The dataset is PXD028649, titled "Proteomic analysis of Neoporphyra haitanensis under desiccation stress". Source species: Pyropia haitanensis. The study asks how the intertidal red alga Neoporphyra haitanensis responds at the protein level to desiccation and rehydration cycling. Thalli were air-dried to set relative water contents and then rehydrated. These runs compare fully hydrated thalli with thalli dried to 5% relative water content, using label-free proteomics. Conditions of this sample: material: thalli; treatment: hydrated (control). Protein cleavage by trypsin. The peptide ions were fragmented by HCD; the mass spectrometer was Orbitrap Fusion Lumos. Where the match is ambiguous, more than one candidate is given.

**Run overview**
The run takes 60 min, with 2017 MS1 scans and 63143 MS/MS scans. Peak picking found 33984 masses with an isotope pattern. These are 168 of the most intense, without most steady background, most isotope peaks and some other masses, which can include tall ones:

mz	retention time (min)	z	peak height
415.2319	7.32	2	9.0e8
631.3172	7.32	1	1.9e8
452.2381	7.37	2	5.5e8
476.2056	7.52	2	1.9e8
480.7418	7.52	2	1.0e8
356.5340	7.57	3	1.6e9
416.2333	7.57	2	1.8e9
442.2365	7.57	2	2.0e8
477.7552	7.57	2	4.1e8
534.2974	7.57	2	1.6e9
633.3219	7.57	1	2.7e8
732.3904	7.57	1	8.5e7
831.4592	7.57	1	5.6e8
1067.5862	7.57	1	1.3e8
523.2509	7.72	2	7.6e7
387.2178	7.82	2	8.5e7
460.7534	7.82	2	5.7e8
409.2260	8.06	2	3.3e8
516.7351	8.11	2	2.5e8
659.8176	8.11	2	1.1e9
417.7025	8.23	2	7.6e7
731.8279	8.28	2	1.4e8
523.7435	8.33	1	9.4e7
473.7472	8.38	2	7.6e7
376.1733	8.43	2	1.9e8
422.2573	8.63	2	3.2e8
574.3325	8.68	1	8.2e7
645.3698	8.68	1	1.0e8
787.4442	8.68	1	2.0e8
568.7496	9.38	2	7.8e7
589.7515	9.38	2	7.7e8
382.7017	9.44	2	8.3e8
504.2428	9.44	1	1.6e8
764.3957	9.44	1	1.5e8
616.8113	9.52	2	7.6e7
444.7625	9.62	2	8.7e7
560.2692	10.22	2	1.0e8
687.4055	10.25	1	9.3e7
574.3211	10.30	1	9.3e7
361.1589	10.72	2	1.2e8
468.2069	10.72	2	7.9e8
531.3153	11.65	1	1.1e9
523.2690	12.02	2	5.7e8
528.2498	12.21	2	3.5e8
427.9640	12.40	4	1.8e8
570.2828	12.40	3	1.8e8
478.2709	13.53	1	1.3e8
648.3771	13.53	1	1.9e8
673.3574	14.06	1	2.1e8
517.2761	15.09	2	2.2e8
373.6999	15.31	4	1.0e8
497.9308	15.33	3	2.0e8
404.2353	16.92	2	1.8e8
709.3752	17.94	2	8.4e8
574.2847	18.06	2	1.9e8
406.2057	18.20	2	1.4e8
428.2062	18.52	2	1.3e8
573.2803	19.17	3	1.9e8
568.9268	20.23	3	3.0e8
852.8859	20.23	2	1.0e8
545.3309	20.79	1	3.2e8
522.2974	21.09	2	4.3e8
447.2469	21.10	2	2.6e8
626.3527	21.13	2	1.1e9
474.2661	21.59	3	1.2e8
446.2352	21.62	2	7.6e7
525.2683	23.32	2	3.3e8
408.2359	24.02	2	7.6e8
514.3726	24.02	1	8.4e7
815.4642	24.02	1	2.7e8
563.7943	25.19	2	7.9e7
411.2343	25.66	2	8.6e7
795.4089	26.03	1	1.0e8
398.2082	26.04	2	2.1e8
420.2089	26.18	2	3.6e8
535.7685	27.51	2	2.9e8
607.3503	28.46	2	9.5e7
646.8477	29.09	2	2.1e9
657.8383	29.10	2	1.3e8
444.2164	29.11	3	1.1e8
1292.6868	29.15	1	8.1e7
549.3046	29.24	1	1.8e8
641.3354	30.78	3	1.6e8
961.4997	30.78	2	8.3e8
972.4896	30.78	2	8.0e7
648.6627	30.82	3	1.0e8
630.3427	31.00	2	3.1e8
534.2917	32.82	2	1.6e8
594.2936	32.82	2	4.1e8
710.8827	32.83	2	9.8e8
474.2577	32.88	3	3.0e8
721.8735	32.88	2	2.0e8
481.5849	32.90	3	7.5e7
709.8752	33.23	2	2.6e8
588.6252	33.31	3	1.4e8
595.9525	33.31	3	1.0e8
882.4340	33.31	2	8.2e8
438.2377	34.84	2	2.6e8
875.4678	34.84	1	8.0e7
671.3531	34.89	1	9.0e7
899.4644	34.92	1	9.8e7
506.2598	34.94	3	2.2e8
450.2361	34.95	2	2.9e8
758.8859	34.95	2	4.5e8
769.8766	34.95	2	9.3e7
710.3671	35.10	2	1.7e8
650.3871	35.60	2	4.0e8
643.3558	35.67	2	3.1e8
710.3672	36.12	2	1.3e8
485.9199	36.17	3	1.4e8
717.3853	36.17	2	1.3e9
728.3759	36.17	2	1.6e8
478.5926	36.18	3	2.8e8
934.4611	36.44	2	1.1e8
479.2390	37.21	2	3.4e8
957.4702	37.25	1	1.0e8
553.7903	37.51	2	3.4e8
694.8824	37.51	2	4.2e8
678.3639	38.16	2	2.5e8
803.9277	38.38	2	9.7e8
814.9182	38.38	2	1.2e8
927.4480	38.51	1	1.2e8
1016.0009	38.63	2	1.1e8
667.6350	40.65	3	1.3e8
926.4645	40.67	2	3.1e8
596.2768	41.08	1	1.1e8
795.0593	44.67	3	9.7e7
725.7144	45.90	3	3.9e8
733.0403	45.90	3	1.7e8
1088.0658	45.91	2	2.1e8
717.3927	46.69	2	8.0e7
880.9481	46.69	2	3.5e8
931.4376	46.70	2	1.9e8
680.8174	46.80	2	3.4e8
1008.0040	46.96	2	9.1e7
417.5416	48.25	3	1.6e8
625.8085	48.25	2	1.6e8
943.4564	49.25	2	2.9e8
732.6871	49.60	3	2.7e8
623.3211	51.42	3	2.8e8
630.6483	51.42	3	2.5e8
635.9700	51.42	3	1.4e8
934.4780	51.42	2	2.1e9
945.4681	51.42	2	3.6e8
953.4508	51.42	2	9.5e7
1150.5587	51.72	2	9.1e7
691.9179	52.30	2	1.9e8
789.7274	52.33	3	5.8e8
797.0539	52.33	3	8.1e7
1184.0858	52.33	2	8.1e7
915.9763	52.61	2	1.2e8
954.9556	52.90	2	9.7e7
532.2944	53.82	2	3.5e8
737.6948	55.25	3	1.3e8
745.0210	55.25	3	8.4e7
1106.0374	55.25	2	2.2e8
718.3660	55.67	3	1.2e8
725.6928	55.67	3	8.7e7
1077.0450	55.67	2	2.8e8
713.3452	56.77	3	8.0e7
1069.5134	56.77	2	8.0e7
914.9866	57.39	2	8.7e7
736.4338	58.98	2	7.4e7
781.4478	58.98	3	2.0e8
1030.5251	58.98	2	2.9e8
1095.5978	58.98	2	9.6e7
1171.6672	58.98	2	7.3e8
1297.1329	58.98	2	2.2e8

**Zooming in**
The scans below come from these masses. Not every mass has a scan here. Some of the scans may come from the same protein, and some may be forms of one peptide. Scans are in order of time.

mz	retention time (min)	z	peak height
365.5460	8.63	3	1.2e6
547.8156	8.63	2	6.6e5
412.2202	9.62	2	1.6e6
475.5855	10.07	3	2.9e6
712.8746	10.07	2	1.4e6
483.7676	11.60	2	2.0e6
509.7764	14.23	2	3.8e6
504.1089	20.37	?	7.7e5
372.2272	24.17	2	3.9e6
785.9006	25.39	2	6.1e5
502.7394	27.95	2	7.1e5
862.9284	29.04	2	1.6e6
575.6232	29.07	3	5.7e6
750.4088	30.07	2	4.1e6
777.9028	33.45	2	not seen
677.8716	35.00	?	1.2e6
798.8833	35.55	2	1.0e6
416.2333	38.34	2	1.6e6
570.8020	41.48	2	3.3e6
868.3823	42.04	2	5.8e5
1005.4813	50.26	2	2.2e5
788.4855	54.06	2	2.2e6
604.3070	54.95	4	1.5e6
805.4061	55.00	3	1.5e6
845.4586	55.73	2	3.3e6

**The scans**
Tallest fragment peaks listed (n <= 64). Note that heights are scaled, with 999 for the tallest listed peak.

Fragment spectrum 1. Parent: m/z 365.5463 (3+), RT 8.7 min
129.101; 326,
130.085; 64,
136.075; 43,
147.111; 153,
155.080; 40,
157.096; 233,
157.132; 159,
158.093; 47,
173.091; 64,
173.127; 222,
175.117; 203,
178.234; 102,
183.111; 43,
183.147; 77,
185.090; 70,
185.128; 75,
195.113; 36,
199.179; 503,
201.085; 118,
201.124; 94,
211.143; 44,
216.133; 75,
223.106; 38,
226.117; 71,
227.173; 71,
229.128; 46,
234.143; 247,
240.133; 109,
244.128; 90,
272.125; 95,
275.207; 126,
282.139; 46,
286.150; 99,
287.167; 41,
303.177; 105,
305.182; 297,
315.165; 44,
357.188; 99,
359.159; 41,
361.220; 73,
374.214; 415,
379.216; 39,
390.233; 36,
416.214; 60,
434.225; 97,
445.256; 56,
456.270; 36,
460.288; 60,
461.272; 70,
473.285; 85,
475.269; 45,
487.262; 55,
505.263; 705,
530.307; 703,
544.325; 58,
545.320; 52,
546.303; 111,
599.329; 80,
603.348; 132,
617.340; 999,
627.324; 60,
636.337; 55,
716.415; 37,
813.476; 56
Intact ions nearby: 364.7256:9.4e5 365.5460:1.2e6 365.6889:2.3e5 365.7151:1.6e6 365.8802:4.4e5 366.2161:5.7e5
Top candidate: SPPPIAAADKK (good)
Source protein: Uncharacterized protein (I4F81_000294, A0ACC3BIS3, Pyropia yezoensis)
Fragment matches:
mz,ion
129.101,y1-H2O
157.096,a2
147.111,y1
603.348,y6
275.207,y2
461.272,y4
185.090,b2
130.085,y1-NH3
813.476,y8
390.233,y3

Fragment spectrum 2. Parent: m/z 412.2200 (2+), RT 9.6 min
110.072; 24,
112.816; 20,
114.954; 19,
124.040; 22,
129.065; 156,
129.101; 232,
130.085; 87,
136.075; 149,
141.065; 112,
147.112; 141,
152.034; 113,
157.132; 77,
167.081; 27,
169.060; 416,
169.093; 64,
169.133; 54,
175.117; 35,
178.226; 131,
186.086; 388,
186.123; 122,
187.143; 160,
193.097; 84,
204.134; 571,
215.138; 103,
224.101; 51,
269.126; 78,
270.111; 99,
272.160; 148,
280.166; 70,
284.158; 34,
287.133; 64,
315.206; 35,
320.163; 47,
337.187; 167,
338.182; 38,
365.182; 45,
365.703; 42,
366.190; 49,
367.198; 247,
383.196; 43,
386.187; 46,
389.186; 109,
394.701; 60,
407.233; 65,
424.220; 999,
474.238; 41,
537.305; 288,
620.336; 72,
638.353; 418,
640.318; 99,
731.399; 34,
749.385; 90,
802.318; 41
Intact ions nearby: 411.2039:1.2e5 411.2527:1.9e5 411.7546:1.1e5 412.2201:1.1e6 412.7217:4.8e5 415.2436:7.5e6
Top candidate: GQTLGYGK (firm)
Source protein: Uncharacterized protein (I4F81_006039, A0ACC3C0K0, Pyropia yezoensis)
Fragment matches:
mz,ion
424.220,y4
204.134,y2
638.353,y6
169.060,b2-NH3
186.086,b2
537.305,y5
367.198,y3
129.101,y1-H2O
187.143,TL-CO internal
136.075,immonium Y
272.160,TLG internal
147.112,y1
186.123,y2-H2O
215.138,TL internal
270.111,b3-NH3
749.385,y7-NH3
130.085,y1-NH3
269.126,b3-H2O
620.336,y6-H2O
287.133,b3
383.196,b4-NH3

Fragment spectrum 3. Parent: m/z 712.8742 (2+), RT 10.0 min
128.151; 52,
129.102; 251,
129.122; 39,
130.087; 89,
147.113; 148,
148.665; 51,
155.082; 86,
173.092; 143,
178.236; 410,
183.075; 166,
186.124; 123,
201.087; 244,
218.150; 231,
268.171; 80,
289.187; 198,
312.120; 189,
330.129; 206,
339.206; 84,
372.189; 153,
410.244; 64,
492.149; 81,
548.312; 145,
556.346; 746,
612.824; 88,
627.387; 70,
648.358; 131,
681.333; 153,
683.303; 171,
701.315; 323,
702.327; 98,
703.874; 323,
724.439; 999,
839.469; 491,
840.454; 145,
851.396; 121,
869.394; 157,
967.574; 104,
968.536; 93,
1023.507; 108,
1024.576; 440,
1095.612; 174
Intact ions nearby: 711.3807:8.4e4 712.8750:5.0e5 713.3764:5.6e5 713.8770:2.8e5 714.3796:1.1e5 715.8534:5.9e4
Top candidate: EAEAGKDPAPGLAAK (firm)
Source protein: Uncharacterized protein (I4F81_000294, A0ACC3BIS3, Pyropia yezoensis)
Fragment matches:
mz,ion
724.439,y8
556.346,y6
839.469,y9
1024.576,y11
703.874,precursor-H2O²⁺
701.315,b7
129.102,y1-H2O
201.087,b2
218.150,y2
330.129,b3
289.187,y3
312.120,b3-H2O
1095.612,y12
683.303,b7-H2O
183.075,b2-H2O
869.394,b9
372.189,AGKD internal
147.113,y1
548.312,y12²⁺
173.092,a2
648.358,y14²⁺
186.124,GK internal
851.396,b9-H2O
967.574,y10
130.087,y1-NH3
612.824,y13²⁺
155.082,PG internal
339.206,APGL internal
627.387,y7

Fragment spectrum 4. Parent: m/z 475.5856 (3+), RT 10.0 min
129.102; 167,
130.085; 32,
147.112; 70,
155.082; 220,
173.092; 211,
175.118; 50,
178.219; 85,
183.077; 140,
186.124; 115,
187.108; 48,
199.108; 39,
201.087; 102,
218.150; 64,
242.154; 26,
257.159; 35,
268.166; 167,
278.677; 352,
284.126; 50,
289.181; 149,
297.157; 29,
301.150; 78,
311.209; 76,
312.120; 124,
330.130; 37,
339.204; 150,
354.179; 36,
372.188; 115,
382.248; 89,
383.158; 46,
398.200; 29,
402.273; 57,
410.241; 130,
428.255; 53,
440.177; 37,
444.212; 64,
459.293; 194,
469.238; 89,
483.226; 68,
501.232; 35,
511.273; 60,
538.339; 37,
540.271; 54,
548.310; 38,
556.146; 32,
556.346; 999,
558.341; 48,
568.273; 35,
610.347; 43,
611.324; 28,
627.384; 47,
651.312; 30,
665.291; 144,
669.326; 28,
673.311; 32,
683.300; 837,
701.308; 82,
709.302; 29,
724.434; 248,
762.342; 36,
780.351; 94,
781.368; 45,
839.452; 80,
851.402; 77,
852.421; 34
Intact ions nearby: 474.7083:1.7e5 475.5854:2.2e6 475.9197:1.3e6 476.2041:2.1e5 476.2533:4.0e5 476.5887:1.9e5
Same neutral mass as scan 3, at another charge and at about the same time. The peaks in common include that scan's y1, y2, y3, y6, y7, y8, y9 and y12²⁺.
Top candidate: EAEAGKDPAPGLAAK (firm)
Source protein: Uncharacterized protein (I4F81_000294, A0ACC3BIS3, Pyropia yezoensis)
Fragment matches:
mz,ion
556.346,y6
683.300,b7-H2O
278.677,y6²⁺
724.434,y8
155.082,PG internal
173.092,a2
459.293,y5
129.102,y1-H2O
268.166,PGL internal
339.204,APGL internal
289.181,y3
183.077,b2-H2O
410.241,PGLAA internal
312.120,b3-H2O
186.124,GK internal
372.188,AGKD internal
201.087,b2
780.351,b8-H2O
701.308,b7
839.452,y9
301.150,GKD internal
851.402,b9-H2O
147.112,y1
218.150,y2
402.273,y4
284.126,DPA internal
627.384,y7
383.158,b4-H2O
610.347,y7-NH3
548.310,y12²⁺
330.130,b3
440.177,b5-H2O
568.273,b6-H2O
257.159,AGK internal
130.085,y1-NH3
673.311,a7

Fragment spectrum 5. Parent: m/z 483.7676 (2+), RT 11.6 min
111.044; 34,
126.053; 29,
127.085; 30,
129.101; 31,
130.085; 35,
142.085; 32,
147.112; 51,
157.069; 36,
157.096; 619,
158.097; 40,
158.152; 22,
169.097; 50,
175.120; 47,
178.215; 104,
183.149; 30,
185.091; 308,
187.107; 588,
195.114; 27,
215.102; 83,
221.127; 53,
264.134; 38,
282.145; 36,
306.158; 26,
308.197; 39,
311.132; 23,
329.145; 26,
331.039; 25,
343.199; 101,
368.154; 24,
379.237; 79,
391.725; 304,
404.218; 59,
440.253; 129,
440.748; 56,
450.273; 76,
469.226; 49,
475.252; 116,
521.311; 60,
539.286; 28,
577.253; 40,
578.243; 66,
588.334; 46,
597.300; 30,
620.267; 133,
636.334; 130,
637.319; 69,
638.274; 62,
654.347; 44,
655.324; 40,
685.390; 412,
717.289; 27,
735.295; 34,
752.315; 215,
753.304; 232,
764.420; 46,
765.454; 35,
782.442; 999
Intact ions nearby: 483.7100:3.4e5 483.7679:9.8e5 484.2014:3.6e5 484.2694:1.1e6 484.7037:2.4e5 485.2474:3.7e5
Relative to scan 1, this peptide measures about 128.10 Da lighter. Recurring here: that scan's b2 and y1. Moved by the same mass: scan 1's y6 to 475.252 (y5 here), y8 to 685.390 (y7 here).
Top candidate: SPPPIAAADK (firm)
Source protein: Uncharacterized protein (I4F81_000294, A0ACC3BIS3, Pyropia yezoensis)
Fragment matches:
mz,ion
782.442,y8
157.096,a2
685.390,y7
185.091,b2
391.725,y8²⁺
440.253,y9²⁺
475.252,y5
343.199,y7²⁺
379.237,PPIA internal
450.273,PPIAA internal
521.311,PPIAAA internal
404.218,y4
147.112,y1
588.334,y6
158.097,a2 M+1
308.197,PPI internal
264.134,b3-H2O
282.145,b3
130.085,y1-NH3
129.101,y1-H2O
539.286,PIAAAD internal
195.114,PP internal
329.145,AAAD internal

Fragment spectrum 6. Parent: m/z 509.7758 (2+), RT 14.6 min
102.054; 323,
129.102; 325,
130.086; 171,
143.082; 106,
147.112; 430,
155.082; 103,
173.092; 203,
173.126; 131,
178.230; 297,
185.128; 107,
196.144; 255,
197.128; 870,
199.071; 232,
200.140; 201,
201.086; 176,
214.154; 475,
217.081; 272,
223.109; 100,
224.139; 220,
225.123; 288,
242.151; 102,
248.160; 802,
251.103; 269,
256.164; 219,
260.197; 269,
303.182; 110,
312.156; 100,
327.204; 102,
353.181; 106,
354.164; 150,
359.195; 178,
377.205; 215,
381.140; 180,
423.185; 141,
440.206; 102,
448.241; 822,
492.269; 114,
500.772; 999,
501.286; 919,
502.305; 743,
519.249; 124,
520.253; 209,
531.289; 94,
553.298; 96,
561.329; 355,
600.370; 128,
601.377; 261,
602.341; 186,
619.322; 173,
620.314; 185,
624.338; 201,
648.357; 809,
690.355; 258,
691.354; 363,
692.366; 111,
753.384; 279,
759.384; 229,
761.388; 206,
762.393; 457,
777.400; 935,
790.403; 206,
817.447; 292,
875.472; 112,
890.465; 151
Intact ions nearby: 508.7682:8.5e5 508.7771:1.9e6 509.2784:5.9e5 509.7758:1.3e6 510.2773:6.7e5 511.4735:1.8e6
Top candidate: QLESIAETK (firm)
Source protein: Large ribosomal subunit protein uL11c (rpl11, M9PS16, Pyropia haitanensis)
Fragment matches:
mz,ion
500.772,precursor-H2O²⁺
777.400,y7
448.241,y4
648.357,y6
248.160,y2
214.154,a2
147.112,y1
561.329,y5
129.102,y1-H2O
102.054,immonium E
225.123,b2-NH3
753.384,b7-H2O
217.081,ES internal
199.071,ES-H2O internal
759.384,y7-H2O
224.139,b2-H2O
377.205,y3
173.092,AE-CO internal
624.338,b6-H2O
359.195,y3-H2O
201.086,AE internal
130.086,y1-NH3
354.164,b3-NH3
185.128,IA internal
353.181,b3-H2O
242.151,b2
553.298,b5-H2O

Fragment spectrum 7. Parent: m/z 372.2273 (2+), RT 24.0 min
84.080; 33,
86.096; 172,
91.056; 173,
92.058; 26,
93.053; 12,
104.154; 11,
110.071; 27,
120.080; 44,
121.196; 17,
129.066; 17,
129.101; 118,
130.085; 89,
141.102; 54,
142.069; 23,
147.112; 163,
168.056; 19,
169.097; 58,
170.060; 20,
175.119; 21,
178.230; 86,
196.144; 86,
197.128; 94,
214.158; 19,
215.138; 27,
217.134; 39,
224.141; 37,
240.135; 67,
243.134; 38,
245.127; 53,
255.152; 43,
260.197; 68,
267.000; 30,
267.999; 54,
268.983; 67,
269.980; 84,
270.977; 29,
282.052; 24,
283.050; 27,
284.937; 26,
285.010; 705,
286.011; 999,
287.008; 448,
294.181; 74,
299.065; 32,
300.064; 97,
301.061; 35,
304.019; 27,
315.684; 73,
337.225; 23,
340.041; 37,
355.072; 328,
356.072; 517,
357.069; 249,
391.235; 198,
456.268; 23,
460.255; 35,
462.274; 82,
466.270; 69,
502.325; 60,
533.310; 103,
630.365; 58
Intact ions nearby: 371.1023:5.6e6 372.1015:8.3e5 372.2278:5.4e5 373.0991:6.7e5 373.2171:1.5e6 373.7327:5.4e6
Top candidate: LPAAPFK (firm)
Source protein: Uncharacterized protein (I4F81_000294, A0ACC3BIS3, Pyropia yezoensis)
Fragment matches:
mz,ion
391.235,y3
86.096,immonium L/I
147.112,y1
129.101,y1-H2O
533.310,y5
130.085,y1-NH3
462.274,y4
294.181,y2
315.684,y6²⁺
630.365,y6
120.080,immonium F
84.080,immonium K-NH3

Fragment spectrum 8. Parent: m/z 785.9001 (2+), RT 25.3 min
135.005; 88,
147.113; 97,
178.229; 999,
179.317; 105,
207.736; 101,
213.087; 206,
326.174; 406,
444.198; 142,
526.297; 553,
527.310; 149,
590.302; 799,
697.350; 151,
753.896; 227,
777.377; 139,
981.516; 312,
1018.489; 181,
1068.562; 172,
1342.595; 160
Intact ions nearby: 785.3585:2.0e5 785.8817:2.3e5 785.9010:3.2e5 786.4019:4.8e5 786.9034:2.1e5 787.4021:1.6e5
Top candidate: LPDLNTNNVPQAM[Oxidation]K (good)
Source protein: Large ribosomal subunit protein uL11c (rpl11, M9PS16, Pyropia haitanensis)
Fragment matches:
mz,ion
590.302,y5
326.174,b3
981.516,b9
1018.489,y9
444.198,PQAM[Oxidation] internal
777.377,precursor-NH3²⁺
147.113,y1

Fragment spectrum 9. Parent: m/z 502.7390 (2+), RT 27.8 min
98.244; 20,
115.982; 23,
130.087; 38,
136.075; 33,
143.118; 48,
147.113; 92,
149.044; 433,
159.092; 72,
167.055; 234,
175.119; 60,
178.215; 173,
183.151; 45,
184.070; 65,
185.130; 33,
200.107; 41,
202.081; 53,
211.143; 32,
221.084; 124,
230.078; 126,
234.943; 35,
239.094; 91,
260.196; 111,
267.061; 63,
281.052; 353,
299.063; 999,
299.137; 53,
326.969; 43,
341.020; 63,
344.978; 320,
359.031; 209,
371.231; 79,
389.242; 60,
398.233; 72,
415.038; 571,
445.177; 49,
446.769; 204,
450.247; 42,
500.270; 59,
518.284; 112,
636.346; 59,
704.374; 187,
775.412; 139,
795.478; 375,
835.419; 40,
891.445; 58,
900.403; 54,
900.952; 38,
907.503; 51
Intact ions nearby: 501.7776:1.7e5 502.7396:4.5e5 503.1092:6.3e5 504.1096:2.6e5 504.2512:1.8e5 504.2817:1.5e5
Top candidate: NDAWEELK (firm)
Source protein: Small ribosomal subunit protein cS23 (ycf65, Q1XDD6, Pyropia yezoensis)
Fragment matches:
mz,ion
704.374,y5
775.412,y6
230.078,b2
518.284,y4
260.196,y2
147.113,y1
371.231,y3-H2O
159.092,immonium W
389.242,y3
500.270,y4-H2O
202.081,a2
130.087,y1-NH3

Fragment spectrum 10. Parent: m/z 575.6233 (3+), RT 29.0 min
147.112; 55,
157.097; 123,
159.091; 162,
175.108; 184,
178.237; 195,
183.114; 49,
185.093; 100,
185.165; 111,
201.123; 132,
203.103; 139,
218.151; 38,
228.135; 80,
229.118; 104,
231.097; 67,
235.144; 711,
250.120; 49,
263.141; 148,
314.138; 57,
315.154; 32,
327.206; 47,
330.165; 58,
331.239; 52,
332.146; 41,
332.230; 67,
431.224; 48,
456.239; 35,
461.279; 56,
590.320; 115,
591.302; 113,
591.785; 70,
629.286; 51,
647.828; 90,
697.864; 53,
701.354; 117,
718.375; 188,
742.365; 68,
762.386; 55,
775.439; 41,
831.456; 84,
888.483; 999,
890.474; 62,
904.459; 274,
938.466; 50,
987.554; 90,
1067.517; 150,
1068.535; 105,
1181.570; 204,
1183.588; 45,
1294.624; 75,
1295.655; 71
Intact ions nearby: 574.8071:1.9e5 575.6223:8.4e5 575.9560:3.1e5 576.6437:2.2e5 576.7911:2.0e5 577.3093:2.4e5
Top candidate: TTEVINYWQEEGKK (firm)
Source protein: Small ribosomal subunit protein cS23 (ycf65, Q1XDD6, Pyropia yezoensis)
Fragment matches:
mz,ion
904.459,y7
1181.570,y9
718.375,y6
175.108,a2
159.091,immonium W
1067.517,y8
203.103,b2
701.354,y6-NH3
590.320,y5
185.093,b2-H2O
647.828,y10²⁺
1294.624,y10
332.230,y3
330.165,TEV internal
314.138,b3-H2O
461.279,y4
147.112,y1
327.206,VIN internal
332.146,b3

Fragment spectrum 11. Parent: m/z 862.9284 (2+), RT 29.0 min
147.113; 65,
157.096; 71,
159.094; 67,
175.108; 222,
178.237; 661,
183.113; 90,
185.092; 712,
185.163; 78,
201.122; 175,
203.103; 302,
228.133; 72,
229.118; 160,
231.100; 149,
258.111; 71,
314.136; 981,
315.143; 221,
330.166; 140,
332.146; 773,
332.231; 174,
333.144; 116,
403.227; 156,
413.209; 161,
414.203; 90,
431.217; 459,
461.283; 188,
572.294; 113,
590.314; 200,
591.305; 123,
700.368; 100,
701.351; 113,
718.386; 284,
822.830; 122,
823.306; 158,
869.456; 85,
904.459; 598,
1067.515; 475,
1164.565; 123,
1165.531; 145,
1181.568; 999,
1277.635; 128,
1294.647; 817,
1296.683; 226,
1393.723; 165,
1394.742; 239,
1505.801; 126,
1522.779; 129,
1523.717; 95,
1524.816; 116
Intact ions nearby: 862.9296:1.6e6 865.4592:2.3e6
Same neutral mass as scan 10, at another charge and at about the same time. Recurring here: scan 10's y1, y3, y5, y6, y7, y8, y9 and y10.
Top candidate: TTEVINYWQEEGKK (firm)
Source protein: Small ribosomal subunit protein cS23 (ycf65, Q1XDD6, Pyropia yezoensis)
Fragment matches:
mz,ion
1181.568,y9
314.136,b3-H2O
1294.647,y10
332.146,b3
185.092,b2-H2O
904.459,y7
1067.515,y8
431.217,b4
203.103,b2
718.386,y6
175.108,a2
590.314,y5
332.231,y3
1393.723,y11
413.209,b4-H2O
229.118,EV internal
231.100,TE internal
330.166,TEV internal
1522.779,y12
1277.635,y10-NH3
701.351,y6-NH3
700.368,y6-H2O
228.133,IN internal
258.111,QE internal
159.094,immonium W
147.113,y1

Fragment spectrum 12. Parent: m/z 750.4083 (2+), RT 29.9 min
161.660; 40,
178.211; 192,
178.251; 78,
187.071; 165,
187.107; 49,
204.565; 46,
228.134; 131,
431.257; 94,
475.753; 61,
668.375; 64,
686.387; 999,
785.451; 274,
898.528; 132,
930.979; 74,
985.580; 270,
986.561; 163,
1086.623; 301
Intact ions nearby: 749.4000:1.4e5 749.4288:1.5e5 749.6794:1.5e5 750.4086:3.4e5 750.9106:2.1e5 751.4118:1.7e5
Top candidate: GDIQTSLVPSAGGGLK (good)
Source protein: Uncharacterized protein (I4F81_006039, A0ACC3C0K0, Pyropia yezoensis)
Fragment matches:
mz,ion
686.387,y8
1086.623,y12
785.451,y9
985.580,y11
898.528,y10
228.134,GGL internal
431.257,y5
668.375,y8-H2O

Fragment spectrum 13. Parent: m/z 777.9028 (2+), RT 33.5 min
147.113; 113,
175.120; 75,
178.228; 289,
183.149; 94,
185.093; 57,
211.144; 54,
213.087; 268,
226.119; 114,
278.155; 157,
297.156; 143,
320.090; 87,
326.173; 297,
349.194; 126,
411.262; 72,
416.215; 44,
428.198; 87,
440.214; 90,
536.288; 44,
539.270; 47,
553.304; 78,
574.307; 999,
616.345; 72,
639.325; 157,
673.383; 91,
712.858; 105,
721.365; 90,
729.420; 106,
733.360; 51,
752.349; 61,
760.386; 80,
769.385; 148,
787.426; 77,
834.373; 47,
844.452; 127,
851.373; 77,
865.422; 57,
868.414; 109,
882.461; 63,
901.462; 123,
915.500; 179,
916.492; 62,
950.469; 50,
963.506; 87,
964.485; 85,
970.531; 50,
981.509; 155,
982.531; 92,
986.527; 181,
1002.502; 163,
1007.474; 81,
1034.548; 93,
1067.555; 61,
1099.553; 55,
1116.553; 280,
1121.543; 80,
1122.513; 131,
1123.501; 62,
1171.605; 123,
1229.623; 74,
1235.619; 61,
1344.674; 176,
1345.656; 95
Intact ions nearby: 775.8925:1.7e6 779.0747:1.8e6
Against scan 8, the neutral mass is about 15.99 Da lighter. The peaks in common include that scan's b3, b9 and y1. Moved by the same mass: scan 8's y5 to 574.307, y9 to 1002.502.
Top candidate: LPDLNTNNVPQAMK (firm)
Source protein: Large ribosomal subunit protein uL11c (rpl11, M9PS16, Pyropia haitanensis)
Fragment matches:
mz,ion
574.307,y5
326.173,b3
1116.553,y10
213.087,PD internal
1344.674,y12
1002.502,y9
278.155,y2
981.509,b9
769.385,precursor-NH3²⁺
297.156,PQA internal
349.194,y3
901.462,y8
226.119,PQ internal
147.113,y1
712.858,y13-NH3²⁺
183.149,a2
673.383,y6
721.365,y13²⁺
963.506,b9-H2O
428.198,PQAM internal
964.485,b9-NH3
553.304,b5
787.426,y7
1229.623,y11
865.422,b8-NH3
185.093,PD-CO internal
211.144,b2

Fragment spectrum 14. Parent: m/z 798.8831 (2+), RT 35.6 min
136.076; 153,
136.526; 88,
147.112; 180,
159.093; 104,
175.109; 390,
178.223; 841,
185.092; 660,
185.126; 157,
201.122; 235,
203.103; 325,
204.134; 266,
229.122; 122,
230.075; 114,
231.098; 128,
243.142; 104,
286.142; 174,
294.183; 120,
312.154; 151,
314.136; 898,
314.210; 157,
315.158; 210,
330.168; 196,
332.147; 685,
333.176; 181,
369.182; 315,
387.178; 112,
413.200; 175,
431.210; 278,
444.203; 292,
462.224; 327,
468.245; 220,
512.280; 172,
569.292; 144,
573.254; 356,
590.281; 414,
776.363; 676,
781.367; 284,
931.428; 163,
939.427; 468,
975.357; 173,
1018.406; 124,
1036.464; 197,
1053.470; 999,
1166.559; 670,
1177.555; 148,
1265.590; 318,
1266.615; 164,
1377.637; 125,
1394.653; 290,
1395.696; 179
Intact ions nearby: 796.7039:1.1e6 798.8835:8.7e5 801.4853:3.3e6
Compared with scan 11, this peptide measures about 128.09 Da lighter. Recurring here: scan 11's b2, b3, b4 and y1. Shifted by that mass: that scan's y3 to 204.134 (y2 here), y5 to 462.224 (y4 here), y6 to 590.281 (y5 here), y7 to 776.363 (y6 here), y8 to 939.427 (y7 here).
Top candidate: TTEVINYWQEEGK (firm)
Source protein: Small ribosomal subunit protein cS23 (ycf65, Q1XDD6, Pyropia yezoensis)
Fragment matches:
mz,ion
1053.470,y8
314.136,b3-H2O
332.147,b3
776.363,y6
1166.559,y9
185.092,b2-H2O
939.427,y7
590.281,y5
175.109,a2
573.254,y5-NH3
462.224,y4
203.103,b2
444.203,y4-H2O
1394.653,y11
431.210,b4
204.134,y2
201.122,EV-CO internal
330.168,TEV internal
333.176,y3
147.112,y1
413.200,b4-H2O
136.076,immonium Y
312.154,TEV-H2O internal
231.098,TE internal
1377.637,y11-NH3
229.122,EV internal
159.093,immonium W

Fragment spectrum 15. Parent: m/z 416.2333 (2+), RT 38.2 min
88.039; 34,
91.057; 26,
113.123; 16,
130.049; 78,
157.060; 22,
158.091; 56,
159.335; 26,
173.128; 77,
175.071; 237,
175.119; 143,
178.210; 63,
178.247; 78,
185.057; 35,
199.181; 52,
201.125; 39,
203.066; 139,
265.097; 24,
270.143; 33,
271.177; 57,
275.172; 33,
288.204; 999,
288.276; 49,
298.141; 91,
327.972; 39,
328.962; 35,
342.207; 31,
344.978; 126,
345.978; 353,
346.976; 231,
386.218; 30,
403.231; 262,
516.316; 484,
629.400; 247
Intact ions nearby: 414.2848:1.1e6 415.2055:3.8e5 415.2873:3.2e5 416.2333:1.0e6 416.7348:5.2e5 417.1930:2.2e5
Top candidate: DSLLDLR (firm)
Source protein: Uncharacterized protein (I4F81_003525, A0ACC3BSK8, Pyropia yezoensis)
Fragment matches:
mz,ion
288.204,y2
516.316,y4
403.231,y3
629.400,y5
175.071,a2
175.119,y1
203.066,b2
298.141,b3-H2O
173.128,SL-CO internal
271.177,y2-NH3
158.091,y1-NH3
201.125,SL internal
185.057,b2-H2O
88.039,a1

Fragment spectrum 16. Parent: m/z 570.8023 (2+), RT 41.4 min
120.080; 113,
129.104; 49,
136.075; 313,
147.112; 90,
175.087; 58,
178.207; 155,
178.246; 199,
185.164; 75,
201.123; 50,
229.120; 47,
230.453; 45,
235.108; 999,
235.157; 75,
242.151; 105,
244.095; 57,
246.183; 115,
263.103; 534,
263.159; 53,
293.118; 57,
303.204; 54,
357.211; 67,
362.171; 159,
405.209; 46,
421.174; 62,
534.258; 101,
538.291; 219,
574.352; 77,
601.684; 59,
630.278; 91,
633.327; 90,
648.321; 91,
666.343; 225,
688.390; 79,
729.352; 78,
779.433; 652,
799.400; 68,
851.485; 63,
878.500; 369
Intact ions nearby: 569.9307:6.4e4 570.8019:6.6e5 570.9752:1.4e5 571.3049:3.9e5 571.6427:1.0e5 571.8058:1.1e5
Top candidate: DFVLQYEVK (firm)
Source protein: Uncharacterized protein (I4F81_000294, A0ACC3BIS3, Pyropia yezoensis)
Fragment matches:
mz,ion
235.108,a2
779.433,y6
263.103,b2
878.500,y7
136.075,immonium Y
666.343,y5
538.291,y4
362.171,b3
246.183,y2
120.080,immonium F
242.151,LQ internal
534.258,LQYE internal
147.112,y1
357.211,y3-H2O
421.174,QYE internal
201.123,EV-CO internal
129.104,y1-H2O
229.120,EV internal

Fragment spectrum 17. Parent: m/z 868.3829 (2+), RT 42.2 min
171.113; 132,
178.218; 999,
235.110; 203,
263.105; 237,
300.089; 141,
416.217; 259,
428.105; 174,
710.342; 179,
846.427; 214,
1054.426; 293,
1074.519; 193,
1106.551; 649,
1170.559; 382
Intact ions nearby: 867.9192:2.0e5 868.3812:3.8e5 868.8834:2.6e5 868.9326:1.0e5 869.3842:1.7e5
Top candidate: FDSDTPYSIM[Oxidation]FGPDK (tentative)
Source protein: Uncharacterized protein (I4F81_000294, A0ACC3BIS3, Pyropia yezoensis), if the peptide is right
Fragment matches:
mz,ion
1106.551,y10-CH4SO
1170.559,y10
416.217,y4
263.105,b2
235.110,a2

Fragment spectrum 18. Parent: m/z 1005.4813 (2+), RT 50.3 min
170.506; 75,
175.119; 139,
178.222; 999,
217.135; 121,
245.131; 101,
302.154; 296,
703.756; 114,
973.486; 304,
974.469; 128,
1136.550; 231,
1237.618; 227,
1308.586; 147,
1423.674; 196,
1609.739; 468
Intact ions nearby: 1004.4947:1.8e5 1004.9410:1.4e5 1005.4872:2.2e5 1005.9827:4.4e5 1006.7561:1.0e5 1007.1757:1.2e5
Top candidate: MLGVGEDATYEEVEAAVAR (good)
Source protein: Uncharacterized protein (I4F81_001526, A0ACC3BN62, Pyropia yezoensis)
Fragment matches:
mz,ion
1609.739,y15
973.486,y9
302.154,b3
1136.550,y10
1237.618,y11
1423.674,y13
175.119,y1
217.135,a2
245.131,b2

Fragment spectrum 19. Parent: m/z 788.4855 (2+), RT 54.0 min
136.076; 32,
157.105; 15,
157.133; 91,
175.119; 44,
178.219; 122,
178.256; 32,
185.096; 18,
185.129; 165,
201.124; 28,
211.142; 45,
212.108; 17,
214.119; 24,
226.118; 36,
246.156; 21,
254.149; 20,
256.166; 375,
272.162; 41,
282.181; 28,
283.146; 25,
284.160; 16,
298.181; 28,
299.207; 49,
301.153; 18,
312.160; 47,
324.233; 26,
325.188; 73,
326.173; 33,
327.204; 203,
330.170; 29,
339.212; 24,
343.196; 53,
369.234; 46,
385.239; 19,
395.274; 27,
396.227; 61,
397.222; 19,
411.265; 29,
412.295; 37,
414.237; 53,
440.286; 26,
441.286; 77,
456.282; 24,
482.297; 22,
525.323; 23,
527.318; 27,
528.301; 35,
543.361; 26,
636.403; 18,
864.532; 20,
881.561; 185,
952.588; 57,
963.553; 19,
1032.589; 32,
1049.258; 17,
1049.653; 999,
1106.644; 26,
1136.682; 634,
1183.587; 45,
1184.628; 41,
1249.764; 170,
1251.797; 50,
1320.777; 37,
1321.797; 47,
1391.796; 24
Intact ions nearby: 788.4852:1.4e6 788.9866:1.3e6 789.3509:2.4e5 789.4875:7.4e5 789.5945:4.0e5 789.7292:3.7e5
Top candidate: VTAALAPAVAAGVPVLR (firm)
Source protein: Uncharacterized protein (I4F81_002770, A0ACC3BRX4, Pyropia yezoensis)
Fragment matches:
mz,ion
1049.653,y11
256.166,AAL internal
327.204,AALA internal
881.561,y9
441.286,y9²⁺
325.188,b4-H2O
952.588,y10
343.196,b4
175.119,y1
272.162,b3
282.181,LAP internal
201.124,b2
527.318,b6
456.282,b5
525.323,y11²⁺
254.149,b3-H2O
864.532,y9-NH3

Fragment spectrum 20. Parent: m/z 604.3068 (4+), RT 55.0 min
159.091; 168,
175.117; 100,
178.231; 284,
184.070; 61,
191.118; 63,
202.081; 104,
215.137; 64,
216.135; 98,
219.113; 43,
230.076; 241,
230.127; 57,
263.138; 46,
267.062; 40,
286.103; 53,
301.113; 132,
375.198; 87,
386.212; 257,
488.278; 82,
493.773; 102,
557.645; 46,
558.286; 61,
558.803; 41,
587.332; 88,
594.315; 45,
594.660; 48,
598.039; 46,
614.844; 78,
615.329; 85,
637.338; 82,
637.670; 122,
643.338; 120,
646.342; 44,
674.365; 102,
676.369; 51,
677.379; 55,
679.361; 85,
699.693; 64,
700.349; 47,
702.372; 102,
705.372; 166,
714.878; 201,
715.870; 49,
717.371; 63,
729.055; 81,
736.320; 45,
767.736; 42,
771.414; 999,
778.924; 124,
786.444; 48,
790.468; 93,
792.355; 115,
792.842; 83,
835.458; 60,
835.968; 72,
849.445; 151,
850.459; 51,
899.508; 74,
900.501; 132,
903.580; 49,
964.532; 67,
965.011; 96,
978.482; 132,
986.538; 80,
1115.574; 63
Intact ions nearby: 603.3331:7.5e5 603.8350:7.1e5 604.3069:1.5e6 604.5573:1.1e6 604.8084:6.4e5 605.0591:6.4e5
Top candidate: NDAWEELKAELESKPWIAER (firm)
Source protein: Small ribosomal subunit protein cS23 (ycf65, Q1XDD6, Pyropia yezoensis)
Fragment matches:
mz,ion
771.414,y6
386.212,y6²⁺
230.076,b2
714.878,y12²⁺
159.091,immonium W
705.372,y17³⁺
301.113,b3
778.924,y13²⁺
643.338,y16³⁺
202.081,a2
674.365,y5
493.773,y8²⁺
175.117,y1
216.135,SK internal
375.198,y3
679.361,y11²⁺
488.278,y4
729.055,y18³⁺
986.538,y8
614.844,y10²⁺
899.508,y7
1115.574,y9
558.286,y9²⁺
835.458,y14²⁺

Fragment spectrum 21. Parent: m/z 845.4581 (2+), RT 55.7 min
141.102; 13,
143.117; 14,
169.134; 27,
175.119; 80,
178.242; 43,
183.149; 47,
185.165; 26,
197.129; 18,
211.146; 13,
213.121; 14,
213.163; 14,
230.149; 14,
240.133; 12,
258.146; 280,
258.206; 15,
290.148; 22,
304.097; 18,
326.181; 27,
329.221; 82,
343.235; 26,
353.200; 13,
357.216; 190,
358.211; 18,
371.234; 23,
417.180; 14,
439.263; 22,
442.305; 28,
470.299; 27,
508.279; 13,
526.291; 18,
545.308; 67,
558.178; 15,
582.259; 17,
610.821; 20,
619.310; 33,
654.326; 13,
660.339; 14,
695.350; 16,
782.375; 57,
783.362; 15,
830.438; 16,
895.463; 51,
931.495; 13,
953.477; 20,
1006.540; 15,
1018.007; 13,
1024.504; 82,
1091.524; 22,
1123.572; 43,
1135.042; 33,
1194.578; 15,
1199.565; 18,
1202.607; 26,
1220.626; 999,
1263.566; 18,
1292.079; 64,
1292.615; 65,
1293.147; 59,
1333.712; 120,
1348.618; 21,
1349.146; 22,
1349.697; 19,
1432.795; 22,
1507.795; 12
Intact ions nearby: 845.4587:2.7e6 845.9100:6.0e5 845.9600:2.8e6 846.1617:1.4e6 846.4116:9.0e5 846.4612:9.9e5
Top candidate: SGLVIPVEISIYEDR (firm)
Source protein: Large ribosomal subunit protein uL11c (rpl11, M9PS16, Pyropia haitanensis)
Fragment matches:
mz,ion
1220.626,y10
258.146,b3
357.216,b4
1333.712,y11
329.221,a4
1024.504,y8
175.119,y1
782.375,y6
895.463,y7
183.149,IP-CO internal
1123.572,y9
442.305,a5
169.134,PV-CO internal
470.299,b5
185.165,LV-CO internal
1202.607,y10-H2O
439.263,IPVE internal
1432.795,y12
290.148,y2
610.821,y10²⁺
526.291,PVEIS internal
197.129,PV internal
582.259,y4
695.350,y5
230.149,a3
213.163,LV internal
211.146,IP internal
240.133,b3-H2O

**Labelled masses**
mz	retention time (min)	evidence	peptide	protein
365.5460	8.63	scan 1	SPPPIAAADKK	Uncharacterized protein (A0ACC3BIS3)
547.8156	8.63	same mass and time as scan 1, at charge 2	SPPPIAAADKK	Uncharacterized protein (A0ACC3BIS3)
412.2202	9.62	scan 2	GQTLGYGK	Uncharacterized protein (A0ACC3C0K0)
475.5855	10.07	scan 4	EAEAGKDPAPGLAAK	Uncharacterized protein (A0ACC3BIS3)
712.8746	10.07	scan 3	EAEAGKDPAPGLAAK	Uncharacterized protein (A0ACC3BIS3)
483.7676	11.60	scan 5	SPPPIAAADK	Uncharacterized protein (A0ACC3BIS3)
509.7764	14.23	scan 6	QLESIAETK	rpl11
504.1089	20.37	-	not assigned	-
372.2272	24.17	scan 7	LPAAPFK	Uncharacterized protein (A0ACC3BIS3)
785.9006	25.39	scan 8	LPDLNTNNVPQAM[Oxidation]K	rpl11
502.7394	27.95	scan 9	NDAWEELK	ycf65
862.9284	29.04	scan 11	TTEVINYWQEEGKK	ycf65
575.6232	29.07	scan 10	TTEVINYWQEEGKK	ycf65
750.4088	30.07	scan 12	GDIQTSLVPSAGGGLK	Uncharacterized protein (A0ACC3C0K0)
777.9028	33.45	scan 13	LPDLNTNNVPQAMK	rpl11
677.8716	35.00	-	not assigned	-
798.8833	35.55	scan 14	TTEVINYWQEEGK	ycf65
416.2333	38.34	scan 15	DSLLDLR	Uncharacterized protein (A0ACC3BSK8)
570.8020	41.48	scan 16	DFVLQYEVK	Uncharacterized protein (A0ACC3BIS3)
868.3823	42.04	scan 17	FDSDTPYSIM[Oxidation]FGPDK (uncertain)	Uncharacterized protein (A0ACC3BIS3), if the peptide is right
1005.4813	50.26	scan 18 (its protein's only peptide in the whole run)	MLGVGEDATYEEVEAAVAR	Uncharacterized protein (A0ACC3BN62) (rests on one peptide)
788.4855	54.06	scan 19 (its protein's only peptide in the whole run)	VTAALAPAVAAGVPVLR	Uncharacterized protein (A0ACC3BRX4) (rests on one peptide)
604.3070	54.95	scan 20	NDAWEELKAELESKPWIAER	ycf65
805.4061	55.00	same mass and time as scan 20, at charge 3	NDAWEELKAELESKPWIAER	ycf65
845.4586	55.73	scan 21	SGLVIPVEISIYEDR	rpl11

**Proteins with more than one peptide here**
- Scans 1, 3, 4, 5, 7 and 16: 5 peptides of Uncharacterized protein (I4F81_000294, A0ACC3BIS3, Pyropia yezoensis). These scans cover residues 194-202, 216-222, 269-279 and 522-536 of its 655 residues. Scan 17 may belong here too.
- Scans 2 and 12: 2 peptides of Uncharacterized protein (I4F81_006039, A0ACC3C0K0, Pyropia yezoensis). These scans cover residues 49-56 and 272-287 of its 359 residues.
- Scans 6, 8, 13 and 21: 3 peptides of Large ribosomal subunit protein uL11c (rpl11, M9PS16, Pyropia haitanensis). These scans cover residues 50-64 and 104-126 of its 141 residues.
- Scans 9, 10, 11, 14 and 20: 4 peptides of Small ribosomal subunit protein cS23 (ycf65, Q1XDD6, Pyropia yezoensis). These scans cover residues 44-63 and 72-85 of its 102 residues.